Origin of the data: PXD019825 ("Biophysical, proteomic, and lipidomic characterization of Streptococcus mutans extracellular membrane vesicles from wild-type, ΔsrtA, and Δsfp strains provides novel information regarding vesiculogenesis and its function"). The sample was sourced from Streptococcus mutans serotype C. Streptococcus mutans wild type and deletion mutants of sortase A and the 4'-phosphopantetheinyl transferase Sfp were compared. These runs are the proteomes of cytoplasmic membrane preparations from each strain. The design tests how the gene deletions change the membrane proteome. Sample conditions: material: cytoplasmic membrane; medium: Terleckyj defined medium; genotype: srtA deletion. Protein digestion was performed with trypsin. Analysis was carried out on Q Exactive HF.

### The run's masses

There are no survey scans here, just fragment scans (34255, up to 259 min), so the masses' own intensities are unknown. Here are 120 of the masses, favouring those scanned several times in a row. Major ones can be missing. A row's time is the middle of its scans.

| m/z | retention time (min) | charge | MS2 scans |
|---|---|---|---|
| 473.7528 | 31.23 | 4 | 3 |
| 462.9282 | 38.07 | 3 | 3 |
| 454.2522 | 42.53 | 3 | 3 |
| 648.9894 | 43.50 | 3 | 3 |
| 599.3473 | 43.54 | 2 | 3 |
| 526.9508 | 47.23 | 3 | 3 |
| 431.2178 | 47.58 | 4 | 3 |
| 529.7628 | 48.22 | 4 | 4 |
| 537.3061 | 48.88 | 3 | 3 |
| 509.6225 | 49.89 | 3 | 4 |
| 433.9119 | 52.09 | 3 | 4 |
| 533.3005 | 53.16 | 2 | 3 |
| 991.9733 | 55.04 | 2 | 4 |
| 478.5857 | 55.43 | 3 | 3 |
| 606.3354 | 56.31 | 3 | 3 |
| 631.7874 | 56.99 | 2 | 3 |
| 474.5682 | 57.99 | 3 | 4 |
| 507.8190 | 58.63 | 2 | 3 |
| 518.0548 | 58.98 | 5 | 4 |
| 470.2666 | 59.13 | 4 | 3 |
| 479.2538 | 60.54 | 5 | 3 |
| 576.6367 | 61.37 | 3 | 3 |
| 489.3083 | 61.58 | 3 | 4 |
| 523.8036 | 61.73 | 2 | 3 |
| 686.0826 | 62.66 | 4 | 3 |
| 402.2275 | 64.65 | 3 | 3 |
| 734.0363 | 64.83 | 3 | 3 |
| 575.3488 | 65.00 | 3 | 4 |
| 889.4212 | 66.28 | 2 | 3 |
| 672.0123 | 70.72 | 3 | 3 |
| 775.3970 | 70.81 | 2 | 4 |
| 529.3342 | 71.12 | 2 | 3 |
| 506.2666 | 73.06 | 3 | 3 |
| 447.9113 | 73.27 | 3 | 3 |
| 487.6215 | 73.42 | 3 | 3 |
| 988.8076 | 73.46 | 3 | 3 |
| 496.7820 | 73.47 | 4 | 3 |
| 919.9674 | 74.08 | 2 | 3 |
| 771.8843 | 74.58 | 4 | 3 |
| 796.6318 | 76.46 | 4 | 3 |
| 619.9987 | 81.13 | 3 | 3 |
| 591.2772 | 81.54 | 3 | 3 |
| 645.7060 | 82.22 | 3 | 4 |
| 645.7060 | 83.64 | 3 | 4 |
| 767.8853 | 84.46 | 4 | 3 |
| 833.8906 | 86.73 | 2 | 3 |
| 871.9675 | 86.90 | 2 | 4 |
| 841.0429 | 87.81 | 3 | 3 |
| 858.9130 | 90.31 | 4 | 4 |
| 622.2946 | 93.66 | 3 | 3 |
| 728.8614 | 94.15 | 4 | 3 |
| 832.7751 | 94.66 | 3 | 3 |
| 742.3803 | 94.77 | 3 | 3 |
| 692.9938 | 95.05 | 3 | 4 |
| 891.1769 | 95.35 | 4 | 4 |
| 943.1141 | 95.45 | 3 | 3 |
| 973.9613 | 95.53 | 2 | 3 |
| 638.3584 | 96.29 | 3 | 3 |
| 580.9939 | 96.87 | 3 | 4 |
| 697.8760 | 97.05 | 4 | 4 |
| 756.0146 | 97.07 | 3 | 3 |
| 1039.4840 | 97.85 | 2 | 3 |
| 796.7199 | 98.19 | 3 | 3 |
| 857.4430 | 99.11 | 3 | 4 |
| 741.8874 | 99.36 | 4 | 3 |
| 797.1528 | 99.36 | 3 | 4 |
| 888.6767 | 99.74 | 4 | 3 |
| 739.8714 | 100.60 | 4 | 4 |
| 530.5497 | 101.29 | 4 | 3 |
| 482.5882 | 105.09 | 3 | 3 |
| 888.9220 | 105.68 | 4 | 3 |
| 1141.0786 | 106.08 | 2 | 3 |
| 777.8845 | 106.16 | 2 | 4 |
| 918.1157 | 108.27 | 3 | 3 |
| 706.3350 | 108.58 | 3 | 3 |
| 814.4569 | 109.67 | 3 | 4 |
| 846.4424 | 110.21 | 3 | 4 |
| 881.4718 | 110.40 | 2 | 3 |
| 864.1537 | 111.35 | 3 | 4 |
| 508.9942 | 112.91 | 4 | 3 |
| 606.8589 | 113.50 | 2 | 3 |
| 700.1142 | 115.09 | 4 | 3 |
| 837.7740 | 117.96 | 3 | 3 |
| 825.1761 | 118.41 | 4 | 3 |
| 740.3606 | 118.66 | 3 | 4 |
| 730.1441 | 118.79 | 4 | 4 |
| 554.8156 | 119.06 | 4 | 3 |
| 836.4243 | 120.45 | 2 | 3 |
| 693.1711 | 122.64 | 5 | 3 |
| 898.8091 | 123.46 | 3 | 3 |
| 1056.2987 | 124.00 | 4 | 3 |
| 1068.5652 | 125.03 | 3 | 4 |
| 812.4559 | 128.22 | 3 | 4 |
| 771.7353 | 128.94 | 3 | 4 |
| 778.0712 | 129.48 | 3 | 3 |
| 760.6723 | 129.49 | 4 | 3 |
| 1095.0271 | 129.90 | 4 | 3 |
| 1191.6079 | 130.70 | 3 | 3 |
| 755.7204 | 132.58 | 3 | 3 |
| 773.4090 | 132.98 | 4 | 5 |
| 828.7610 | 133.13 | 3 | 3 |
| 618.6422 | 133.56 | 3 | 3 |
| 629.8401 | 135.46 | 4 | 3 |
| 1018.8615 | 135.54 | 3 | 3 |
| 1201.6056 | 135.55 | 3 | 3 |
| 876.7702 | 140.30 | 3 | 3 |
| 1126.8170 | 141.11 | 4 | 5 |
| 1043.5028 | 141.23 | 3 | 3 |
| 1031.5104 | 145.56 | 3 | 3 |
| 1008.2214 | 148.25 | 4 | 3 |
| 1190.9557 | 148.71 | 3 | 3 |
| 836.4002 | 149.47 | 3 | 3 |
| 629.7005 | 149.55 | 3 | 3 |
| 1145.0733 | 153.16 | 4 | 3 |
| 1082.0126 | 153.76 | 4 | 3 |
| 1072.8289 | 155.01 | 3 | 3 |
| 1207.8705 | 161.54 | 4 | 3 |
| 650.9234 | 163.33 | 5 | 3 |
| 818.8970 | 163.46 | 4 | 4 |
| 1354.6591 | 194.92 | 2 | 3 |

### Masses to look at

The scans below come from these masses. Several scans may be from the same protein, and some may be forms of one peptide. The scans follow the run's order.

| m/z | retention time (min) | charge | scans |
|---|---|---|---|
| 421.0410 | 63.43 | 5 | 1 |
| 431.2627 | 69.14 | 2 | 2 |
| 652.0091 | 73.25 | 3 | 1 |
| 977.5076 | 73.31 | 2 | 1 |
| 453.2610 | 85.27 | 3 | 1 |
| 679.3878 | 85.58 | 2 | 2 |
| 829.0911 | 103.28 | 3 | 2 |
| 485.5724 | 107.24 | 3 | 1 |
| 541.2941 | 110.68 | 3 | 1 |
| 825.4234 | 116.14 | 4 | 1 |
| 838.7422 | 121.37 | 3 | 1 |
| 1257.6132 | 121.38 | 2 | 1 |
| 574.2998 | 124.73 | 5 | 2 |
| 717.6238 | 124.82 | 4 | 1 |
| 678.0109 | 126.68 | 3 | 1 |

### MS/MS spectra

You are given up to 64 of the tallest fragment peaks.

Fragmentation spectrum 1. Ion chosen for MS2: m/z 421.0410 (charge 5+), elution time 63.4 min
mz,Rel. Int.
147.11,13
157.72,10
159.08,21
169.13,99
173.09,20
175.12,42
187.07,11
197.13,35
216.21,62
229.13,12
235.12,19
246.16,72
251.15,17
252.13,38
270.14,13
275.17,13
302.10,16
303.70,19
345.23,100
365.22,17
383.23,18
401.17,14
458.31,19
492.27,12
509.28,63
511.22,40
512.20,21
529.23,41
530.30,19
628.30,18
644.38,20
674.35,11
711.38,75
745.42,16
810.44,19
First choice: LHDLHKESILAVTGEIVAR
Confidence: strong
Also possible: -
From: Aspartate--tRNA(Asp/Asn) ligase (aspS1, Q8DSG3)
Peak annotations: 175.12 = y1, 229.13 = y2-17, 246.16 = y2, 251.15 = b2, 345.23 = y3, 458.31 = y4, 644.38 = y6, 745.42 = y7

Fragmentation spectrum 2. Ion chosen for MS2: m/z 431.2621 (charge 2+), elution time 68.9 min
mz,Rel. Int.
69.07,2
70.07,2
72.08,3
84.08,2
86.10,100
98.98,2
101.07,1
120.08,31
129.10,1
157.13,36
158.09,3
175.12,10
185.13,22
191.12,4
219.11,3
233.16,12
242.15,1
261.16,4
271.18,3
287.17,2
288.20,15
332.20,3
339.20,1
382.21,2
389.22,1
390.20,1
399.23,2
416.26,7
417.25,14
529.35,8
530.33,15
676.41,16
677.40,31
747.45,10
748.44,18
First choice: LAFIELR
Confidence: very strong
Also possible: -
From: Aspartate--tRNA(Asp/Asn) ligase (aspS1, Q8DSG3)
Peak annotations: 86.10 = imm L/I, 120.08 = imm F, 157.13 = a2, 158.09 = y1-17, 175.12 = y1, 185.13 = b2, 191.12 = int. AF-28, 219.11 = int. AF, 233.16 = int. FI-28, 261.16 = int. FI, 271.18 = y2-17, 288.20 = y2, 332.20 = b3, 339.20 = y5(2+), 390.20 = int. FIE, 399.23 = y3-18, 417.25 = y3, 530.33 = y4, 677.40 = y5, 748.44 = y6

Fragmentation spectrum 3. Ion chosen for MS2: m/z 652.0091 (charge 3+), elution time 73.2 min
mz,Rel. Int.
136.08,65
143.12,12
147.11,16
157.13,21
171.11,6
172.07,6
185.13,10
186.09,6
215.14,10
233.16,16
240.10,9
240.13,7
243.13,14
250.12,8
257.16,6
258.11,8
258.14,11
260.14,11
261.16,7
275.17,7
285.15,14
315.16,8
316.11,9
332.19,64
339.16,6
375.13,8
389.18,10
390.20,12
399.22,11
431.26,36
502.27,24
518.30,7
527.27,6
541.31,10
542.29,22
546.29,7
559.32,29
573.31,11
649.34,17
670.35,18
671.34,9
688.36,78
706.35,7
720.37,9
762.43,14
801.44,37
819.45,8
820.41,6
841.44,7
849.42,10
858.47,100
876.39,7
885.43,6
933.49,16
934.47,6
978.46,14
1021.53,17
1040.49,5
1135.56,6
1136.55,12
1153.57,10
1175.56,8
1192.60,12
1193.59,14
First choice: MKELFIGNYGLEQVGQK
Confidence: very strong
Also possible: -
From: Aspartate--tRNA(Asp/Asn) ligase (aspS1, Q8DSG3)
Peak annotations: 136.08 = imm Y, 143.12 = int. IG-28, 147.11 = y1, 171.11 = int. IG, 172.07 = int. GN, 186.09 = int. GQ, 215.14 = int. EL-28, 233.16 = int. LF-28, 240.10 = int. EQ-18, 243.13 = int. EL, 257.16 = y2-18, 258.11 = int. EQ, 258.14 = y2-17, 260.14 = b2, 261.16 = int. LF, 275.17 = y2, 285.15 = int. IGN, 315.16 = y3-17, 332.19 = y3, 389.18 = b3, 390.20 = int. ELF, 431.26 = y4, 502.27 = b4, 518.30 = int. KELF, 542.29 = y5-17, 559.32 = y5, 649.34 = b5, 670.35 = y6-18, 671.34 = y6-17, 688.36 = y6, 762.43 = b6, 801.44 = y7, 819.45 = b7, 841.44 = y8-17, 858.47 = y8, 933.49 = b8, 1021.53 = y9, 1135.56 = y10, 1136.55 = b10-17, 1153.57 = b10, 1175.56 = y11-17, 1192.60 = y11
Likely also present: AIIDEAFSKEEFAAAARN (3+, m/z 651.66): 185.13 = b2, 573.31 = y6, 720.37 = y7, 849.42 = y8, 978.46 = y9, 1193.59 = y11

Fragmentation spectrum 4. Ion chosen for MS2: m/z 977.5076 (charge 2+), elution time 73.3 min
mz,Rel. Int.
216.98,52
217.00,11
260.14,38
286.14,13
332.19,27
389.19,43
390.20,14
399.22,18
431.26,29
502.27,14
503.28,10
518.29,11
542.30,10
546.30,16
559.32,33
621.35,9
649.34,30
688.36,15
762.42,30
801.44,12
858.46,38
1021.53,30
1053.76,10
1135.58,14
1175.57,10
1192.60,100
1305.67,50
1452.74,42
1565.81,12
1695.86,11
The same neutral mass as scan 3, in a different charge state and at about the same time. The peaks in common include that scan's y4, y5, y6, y7, y8, y9, y10 and y11.
First choice: MKELFIGNYGLEQVGQK
Confidence: very strong
Also possible: -
From: Aspartate--tRNA(Asp/Asn) ligase (aspS1, Q8DSG3)
Peak annotations: 260.14 = b2, 332.19 = y3, 389.19 = b3, 390.20 = int. ELF, 431.26 = y4, 502.27 = b4, 503.28 = int. ELFI, 518.29 = int. KELF, 542.30 = y5-17, 559.32 = y5, 649.34 = b5, 688.36 = y6, 762.42 = b6, 801.44 = y7, 858.46 = y8, 1021.53 = y9, 1135.58 = y10, 1175.57 = y11-17, 1192.60 = y11, 1305.67 = y12, 1452.74 = y13, 1565.81 = y14

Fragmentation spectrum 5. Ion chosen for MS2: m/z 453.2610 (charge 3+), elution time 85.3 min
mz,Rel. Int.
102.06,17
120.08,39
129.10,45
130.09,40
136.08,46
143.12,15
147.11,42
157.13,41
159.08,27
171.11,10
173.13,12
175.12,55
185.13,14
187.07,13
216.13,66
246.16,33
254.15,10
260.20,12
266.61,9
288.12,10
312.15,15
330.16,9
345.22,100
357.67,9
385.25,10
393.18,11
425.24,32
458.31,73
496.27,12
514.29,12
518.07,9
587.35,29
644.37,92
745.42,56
Compared with scan 1, the neutral mass is about 743.41 Da lighter. Recurring here: that scan's y1, y2, y3, y4, y6 and y7.
First choice: ESILAVTGEIVAR
Confidence: very strong
Also possible: -
From: Aspartate--tRNA(Asp/Asn) ligase (aspS1, Q8DSG3)
Peak annotations: 102.06 = a1, 143.12 = int. AV-28, 157.13 = int. LA-28, 159.08 = int. TG, 171.11 = int. AV, 175.12 = y1, 185.13 = int. LA, 187.07 = int. GE, 246.16 = y2, 288.12 = int. TGE, 312.15 = b3-18, 330.16 = b3, 345.22 = y3, 425.24 = b4-18, 458.31 = y4, 496.27 = b5-18, 514.29 = b5, 587.35 = y5, 644.37 = y6, 745.42 = y7

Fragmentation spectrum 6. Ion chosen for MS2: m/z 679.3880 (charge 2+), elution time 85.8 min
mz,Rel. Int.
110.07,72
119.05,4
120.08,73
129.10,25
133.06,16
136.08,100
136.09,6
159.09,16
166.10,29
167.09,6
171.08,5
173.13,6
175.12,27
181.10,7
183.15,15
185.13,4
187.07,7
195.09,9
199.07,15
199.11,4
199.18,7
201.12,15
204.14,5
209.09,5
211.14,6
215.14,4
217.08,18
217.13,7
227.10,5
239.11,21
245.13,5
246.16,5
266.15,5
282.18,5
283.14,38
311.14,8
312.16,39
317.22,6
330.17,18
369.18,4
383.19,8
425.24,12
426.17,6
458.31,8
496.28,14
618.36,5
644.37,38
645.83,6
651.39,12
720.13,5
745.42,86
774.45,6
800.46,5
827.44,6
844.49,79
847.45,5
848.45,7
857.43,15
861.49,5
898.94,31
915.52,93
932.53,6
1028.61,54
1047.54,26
The same neutral mass as scan 5, in a different charge state. Shared peaks include scan 5's b3, y1, y2, y4, y6 and y7.
First choice: ESILAVTGEIVAR
Confidence: very strong
Also possible: -
From: Aspartate--tRNA(Asp/Asn) ligase (aspS1, Q8DSG3)
Peak annotations: 173.13 = int. SI-28, 175.12 = y1, 185.13 = int. LA, 187.07 = int. GE, 199.07 = b2-18, 201.12 = int. SI, 217.08 = b2, 246.16 = y2, 312.16 = b3-18, 330.17 = b3, 425.24 = b4-18, 458.31 = y4, 496.28 = b5-18, 644.37 = y6, 745.42 = y7, 844.49 = y8, 915.52 = y9, 1028.61 = y10

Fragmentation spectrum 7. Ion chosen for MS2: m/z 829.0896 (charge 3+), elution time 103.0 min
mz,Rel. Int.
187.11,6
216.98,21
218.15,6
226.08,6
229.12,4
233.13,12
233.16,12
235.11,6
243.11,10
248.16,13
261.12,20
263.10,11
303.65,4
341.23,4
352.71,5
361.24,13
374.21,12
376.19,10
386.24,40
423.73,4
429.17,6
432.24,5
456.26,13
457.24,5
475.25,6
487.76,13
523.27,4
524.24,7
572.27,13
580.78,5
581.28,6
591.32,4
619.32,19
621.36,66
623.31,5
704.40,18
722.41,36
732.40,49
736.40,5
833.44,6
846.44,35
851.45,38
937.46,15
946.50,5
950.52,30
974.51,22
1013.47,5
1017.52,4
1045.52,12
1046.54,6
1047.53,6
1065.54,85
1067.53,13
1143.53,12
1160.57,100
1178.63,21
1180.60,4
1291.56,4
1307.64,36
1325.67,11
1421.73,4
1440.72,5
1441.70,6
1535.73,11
First choice: AIRDYLNQADFIDVETPYLTK
Confidence: very strong
Also possible: -
From: Aspartate--tRNA(Asp/Asn) ligase (aspS1, Q8DSG3)
Peak annotations: 229.12 = int. ID, 233.13 = int. PY-28, 235.11 = int. DF-28, 243.11 = int. NQ, 248.16 = y2, 261.12 = int. PY, 263.10 = int. DF, 341.23 = b3, 361.24 = y3, 374.21 = int. PYL, 376.19 = int. DFI, 423.73 = b7(2+), 429.17 = int. NQAD, 456.26 = b4, 475.25 = int. FIDV, 487.76 = b8(2+), 523.27 = b9(2+), 572.27 = b10-17(2+), 580.78 = b10(2+), 581.28 = b10(2+) M+1, 591.32 = a5, 619.32 = b5, 621.36 = y5, 704.40 = y6-18, 722.41 = y6, 732.40 = b6, 833.44 = y7-18, 846.44 = b7, 851.45 = y7, 946.50 = a8, 950.52 = y8, 974.51 = b8, 1047.53 = y9-18, 1065.54 = y9, 1143.53 = b10-17, 1160.57 = b10, 1178.63 = y10, 1307.64 = b11, 1440.72 = y12, 1535.73 = b13

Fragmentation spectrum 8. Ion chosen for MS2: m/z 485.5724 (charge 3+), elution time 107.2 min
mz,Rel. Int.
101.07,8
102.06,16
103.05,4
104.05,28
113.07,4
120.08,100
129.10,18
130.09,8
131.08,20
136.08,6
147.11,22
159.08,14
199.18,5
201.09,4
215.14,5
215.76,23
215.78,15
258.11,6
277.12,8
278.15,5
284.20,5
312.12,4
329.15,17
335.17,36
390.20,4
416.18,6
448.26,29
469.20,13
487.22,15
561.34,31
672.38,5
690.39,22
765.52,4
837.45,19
First choice: SAQEAMFELLGMK
Confidence: very strong
Also possible: -
From: Aspartate--tRNA(Asp/Asn) ligase (aspS1, Q8DSG3)
Peak annotations: 101.07 = imm Q, 102.06 = imm E, 104.05 = imm M, 120.08 = imm F, 129.10 = y1-18, 130.09 = y1-17, 131.08 = a2, 147.11 = y1, 159.08 = b2, 201.09 = int. EA, 258.11 = int. QE, 277.12 = int. FE, 278.15 = y2, 284.20 = int. LLG, 329.15 = int. AQE, 335.17 = y3, 390.20 = y10(3+), 416.18 = b4, 448.26 = y4, 469.20 = b5-18, 487.22 = b5, 561.34 = y5, 672.38 = y6-18, 690.39 = y6, 837.45 = y7

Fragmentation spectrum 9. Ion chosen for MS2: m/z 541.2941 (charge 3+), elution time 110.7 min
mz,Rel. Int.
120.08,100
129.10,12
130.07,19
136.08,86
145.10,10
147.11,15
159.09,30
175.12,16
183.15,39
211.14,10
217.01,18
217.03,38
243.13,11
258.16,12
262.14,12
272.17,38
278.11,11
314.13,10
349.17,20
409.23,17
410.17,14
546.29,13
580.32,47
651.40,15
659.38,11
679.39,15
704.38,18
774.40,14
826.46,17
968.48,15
First choice: TAYNIELIELLSDK
Confidence: strong
Also possible: -
From: DNA-directed RNA polymerase subunit epsilon (rpoY, A0AAX1K0I5)
Peak annotations: 129.10 = y1-18, 136.08 = imm Y, 145.10 = a2, 147.11 = y1, 262.14 = y2, 349.17 = y3, 409.23 = y7(2+), 704.38 = y6

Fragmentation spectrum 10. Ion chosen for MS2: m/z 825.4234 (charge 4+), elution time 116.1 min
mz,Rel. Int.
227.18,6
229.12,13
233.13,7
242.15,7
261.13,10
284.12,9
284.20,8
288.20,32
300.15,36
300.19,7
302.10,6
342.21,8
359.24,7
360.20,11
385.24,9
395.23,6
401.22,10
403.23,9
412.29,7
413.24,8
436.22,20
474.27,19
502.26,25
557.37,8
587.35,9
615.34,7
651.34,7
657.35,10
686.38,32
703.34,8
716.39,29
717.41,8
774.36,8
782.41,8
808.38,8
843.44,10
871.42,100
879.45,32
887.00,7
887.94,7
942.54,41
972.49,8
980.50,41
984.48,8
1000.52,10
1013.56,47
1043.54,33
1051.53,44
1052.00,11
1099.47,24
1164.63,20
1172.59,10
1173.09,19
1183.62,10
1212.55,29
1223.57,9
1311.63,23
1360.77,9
First choice: EVIAFPKN[+0.9840]GQGADAMLESPSLVAEQQLADLR
Confidence: weak
Also possible: EVIAFPKNGQGADAMLESPSLVAEQQLADLR picked at isotope +1, very weak
A deamidated peptide is hard to tell from a heavier isotope of the unmodified one.
From: a variant or close relative of Aspartate--tRNA(Asp/Asn) ligase (aspS1, Q8DSG3), if the peptide is right
Peak annotations (top candidate): 229.12 = b2, 288.20 = y2, 342.21 = b3, 385.24 = a4, 395.23 = b4-18, 403.23 = y3, 413.24 = b4, 474.27 = y4, 587.35 = y5, 1043.54 = y9, 1311.63 = b13-17

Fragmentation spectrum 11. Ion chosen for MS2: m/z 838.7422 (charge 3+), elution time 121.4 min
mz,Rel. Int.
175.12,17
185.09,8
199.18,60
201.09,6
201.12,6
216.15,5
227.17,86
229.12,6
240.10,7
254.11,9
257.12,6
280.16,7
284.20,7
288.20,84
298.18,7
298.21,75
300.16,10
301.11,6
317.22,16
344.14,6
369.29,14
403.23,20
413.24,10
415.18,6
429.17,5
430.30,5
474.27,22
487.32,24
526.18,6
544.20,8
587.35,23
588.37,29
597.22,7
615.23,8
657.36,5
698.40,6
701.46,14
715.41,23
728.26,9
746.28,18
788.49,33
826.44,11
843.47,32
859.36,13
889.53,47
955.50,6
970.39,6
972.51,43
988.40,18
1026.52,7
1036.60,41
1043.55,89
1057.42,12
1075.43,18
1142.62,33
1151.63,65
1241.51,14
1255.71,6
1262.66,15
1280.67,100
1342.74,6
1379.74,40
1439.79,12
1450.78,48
First choice: N[+0.9840]GQGADAMLESPSLVAEQQLADLR
Confidence: strong
Also possible: -
From: a variant or close relative of Aspartate--tRNA(Asp/Asn) ligase (aspS1, Q8DSG3)
Peak annotations: 175.12 = y1, 185.09 = int. SP, 201.09 = int. AE, 201.12 = int. SL, 229.12 = int. DL, 257.12 = int. QQ, 280.16 = int. PSL-18, 284.20 = int. LVA, 288.20 = y2, 298.18 = int. PSL, 300.16 = int. VAE, 301.11 = b3, 403.23 = y3, 413.24 = int. LVAE, 429.17 = b5, 474.27 = y4, 526.18 = b6-18, 544.20 = b6, 587.35 = y5, 597.22 = b7-18, 615.23 = b7, 715.41 = y6, 728.26 = b8-18, 746.28 = b8, 826.44 = y7-17, 843.47 = y7, 859.36 = b9, 970.39 = b10-18, 972.51 = y8, 988.40 = b10, 1026.52 = y9-17, 1043.55 = y9, 1057.42 = b11-18, 1075.43 = b11, 1142.62 = y10, 1241.51 = b13-18, 1255.71 = y11, 1342.74 = y12, 1439.79 = y13

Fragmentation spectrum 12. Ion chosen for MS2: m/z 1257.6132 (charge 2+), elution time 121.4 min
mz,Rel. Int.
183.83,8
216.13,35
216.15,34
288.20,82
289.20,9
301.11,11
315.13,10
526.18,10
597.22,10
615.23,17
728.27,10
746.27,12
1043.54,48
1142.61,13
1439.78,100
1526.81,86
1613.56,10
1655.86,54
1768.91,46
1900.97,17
Same neutral mass as scan 11, at another charge and at about the same time. Shared peaks include scan 11's b3, b7, y2, y9, y10 and y13.
First choice: N[+0.9840]GQGADAMLESPSLVAEQQLADLR
Confidence: strong
Also possible: -
From: a variant or close relative of Aspartate--tRNA(Asp/Asn) ligase (aspS1, Q8DSG3)
Peak annotations: 288.20 = y2, 301.11 = b3, 315.13 = int. GADA, 526.18 = b6-18, 597.22 = b7-18, 615.23 = b7, 728.27 = b8-18, 1043.54 = y9, 1142.61 = y10, 1439.78 = y13, 1526.81 = y14, 1655.86 = y15

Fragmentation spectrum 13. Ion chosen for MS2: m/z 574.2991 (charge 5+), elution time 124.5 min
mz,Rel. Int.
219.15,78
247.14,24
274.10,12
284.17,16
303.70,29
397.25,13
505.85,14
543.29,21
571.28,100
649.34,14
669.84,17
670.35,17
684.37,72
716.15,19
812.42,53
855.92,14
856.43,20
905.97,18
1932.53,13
First choice: DREGLLQVFVDSAVADFDKLHDLHK
Confidence: strong
Also possible: -
From: Aspartate--tRNA(Asp/Asn) ligase (aspS1, Q8DSG3)
Peak annotations: 219.15 = int. VF-28, 247.14 = int. VF, 274.10 = int. DSA, 284.17 = y2, 397.25 = y3, 543.29 = a5, 571.28 = b5, 649.34 = y5, 669.84 = y11(2+), 670.35 = y11(2+) M+1, 684.37 = b6, 812.42 = b7, 855.92 = y15(2+), 856.43 = y15(2+) M+1

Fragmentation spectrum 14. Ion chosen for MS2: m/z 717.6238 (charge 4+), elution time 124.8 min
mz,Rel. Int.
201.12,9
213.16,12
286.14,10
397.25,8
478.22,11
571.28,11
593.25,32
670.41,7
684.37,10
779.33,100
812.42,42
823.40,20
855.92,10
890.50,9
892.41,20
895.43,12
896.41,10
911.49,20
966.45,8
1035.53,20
The same neutral mass as scan 13, at another charge and at about the same time. The peaks in common include scan 13's b5, b6, b7, y3 and y15(2+).
First choice: DREGLLQVFVDSAVADFDKLHDLHK
Confidence: strong
Also possible: -
From: Aspartate--tRNA(Asp/Asn) ligase (aspS1, Q8DSG3)
Peak annotations: 286.14 = b5(2+), 397.25 = y3, 571.28 = b5, 684.37 = b6, 812.42 = b7, 855.92 = y15(2+), 890.50 = y7, 911.49 = b8

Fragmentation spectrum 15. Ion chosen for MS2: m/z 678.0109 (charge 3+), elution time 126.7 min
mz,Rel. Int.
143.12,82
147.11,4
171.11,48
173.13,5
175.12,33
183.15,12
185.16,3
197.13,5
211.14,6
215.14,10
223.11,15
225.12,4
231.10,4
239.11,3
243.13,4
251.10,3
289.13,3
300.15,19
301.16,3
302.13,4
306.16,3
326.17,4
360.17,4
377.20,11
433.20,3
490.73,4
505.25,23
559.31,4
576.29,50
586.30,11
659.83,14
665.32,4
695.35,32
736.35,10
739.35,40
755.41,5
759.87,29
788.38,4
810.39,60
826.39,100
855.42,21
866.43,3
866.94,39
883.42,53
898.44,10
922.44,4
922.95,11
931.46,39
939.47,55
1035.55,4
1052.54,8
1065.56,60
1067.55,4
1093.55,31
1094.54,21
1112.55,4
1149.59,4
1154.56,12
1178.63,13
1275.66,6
First choice: GIELTEAFPIISYAQAMR, carrying a sodium ion in place of a proton (+21.982 Da) at an undetermined site
Confidence: strong
Also possible: -
From: Aspartate--tRNA(Asp/Asn) ligase (aspS1, Q8DSG3)
Peak annotations: 143.12 = a2, 171.11 = b2, 175.12 = y1, 183.15 = int. PI-28, 197.13 = int. LT-18, 211.14 = int. PI, 215.14 = int. LT, 223.11 = int. SY-28, 225.12 = int. IE-18, 243.13 = int. IE, 251.10 = int. SY, 289.13 = y2-17, 300.15 = b3, 306.16 = y2, 360.17 = y3-17, 377.20 = y3, 505.25 = y4, 576.29 = y5, 665.32 = b6, 736.35 = b7, 739.35 = y6, 759.87 = y13(2+), 810.39 = y14(2+), 826.39 = y7, 855.42 = a8, 866.94 = y15(2+), 883.42 = b8, 922.44 = y8-17, 922.95 = y16-17(2+), 931.46 = y16(2+), 939.47 = y8, 1065.56 = a10, 1093.55 = b10, 1275.66 = b12-18

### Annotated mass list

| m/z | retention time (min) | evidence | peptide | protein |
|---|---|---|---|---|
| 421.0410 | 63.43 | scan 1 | LHDLHKESILAVTGEIVAR | aspS1 |
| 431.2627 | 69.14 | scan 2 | LAFIELR | aspS1 |
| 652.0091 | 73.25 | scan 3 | MKELFIGNYGLEQVGQK | aspS1 |
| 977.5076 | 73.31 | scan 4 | MKELFIGNYGLEQVGQK | aspS1 |
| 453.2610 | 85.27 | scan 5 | ESILAVTGEIVAR | aspS1 |
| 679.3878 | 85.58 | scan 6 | ESILAVTGEIVAR | aspS1 |
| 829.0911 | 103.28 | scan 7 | AIRDYLNQADFIDVETPYLTK | aspS1 |
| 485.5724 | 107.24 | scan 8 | SAQEAMFELLGMK | aspS1 |
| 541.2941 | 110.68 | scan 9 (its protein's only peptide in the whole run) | TAYNIELIELLSDK | rpoY (rests on one peptide) |
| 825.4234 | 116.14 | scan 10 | EVIAFPKN[+0.9840]GQGADAMLESPSLVAEQQLADLR (only a guess) | a variant or close relative of aspS1, if the peptide is right |
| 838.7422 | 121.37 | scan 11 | N[+0.9840]GQGADAMLESPSLVAEQQLADLR | a variant or close relative of aspS1 |
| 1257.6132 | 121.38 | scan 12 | N[+0.9840]GQGADAMLESPSLVAEQQLADLR | a variant or close relative of aspS1 |
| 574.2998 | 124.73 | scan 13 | DREGLLQVFVDSAVADFDKLHDLHK | aspS1 |
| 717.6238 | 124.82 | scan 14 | DREGLLQVFVDSAVADFDKLHDLHK | aspS1 |
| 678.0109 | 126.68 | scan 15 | GIELTEAFPIISYAQAMR with a sodium ion in place of a proton (+21.982 Da); the site is not settled | aspS1 |

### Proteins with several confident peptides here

- Scans 1, 2, 3, 4, 5, 6, 7, 8, 11, 12, 13, 14 and 15: 9 peptides of Aspartate--tRNA(Asp/Asn) ligase (aspS1, Q8DSG3) or of its close relatives. Scan 10 may belong here too.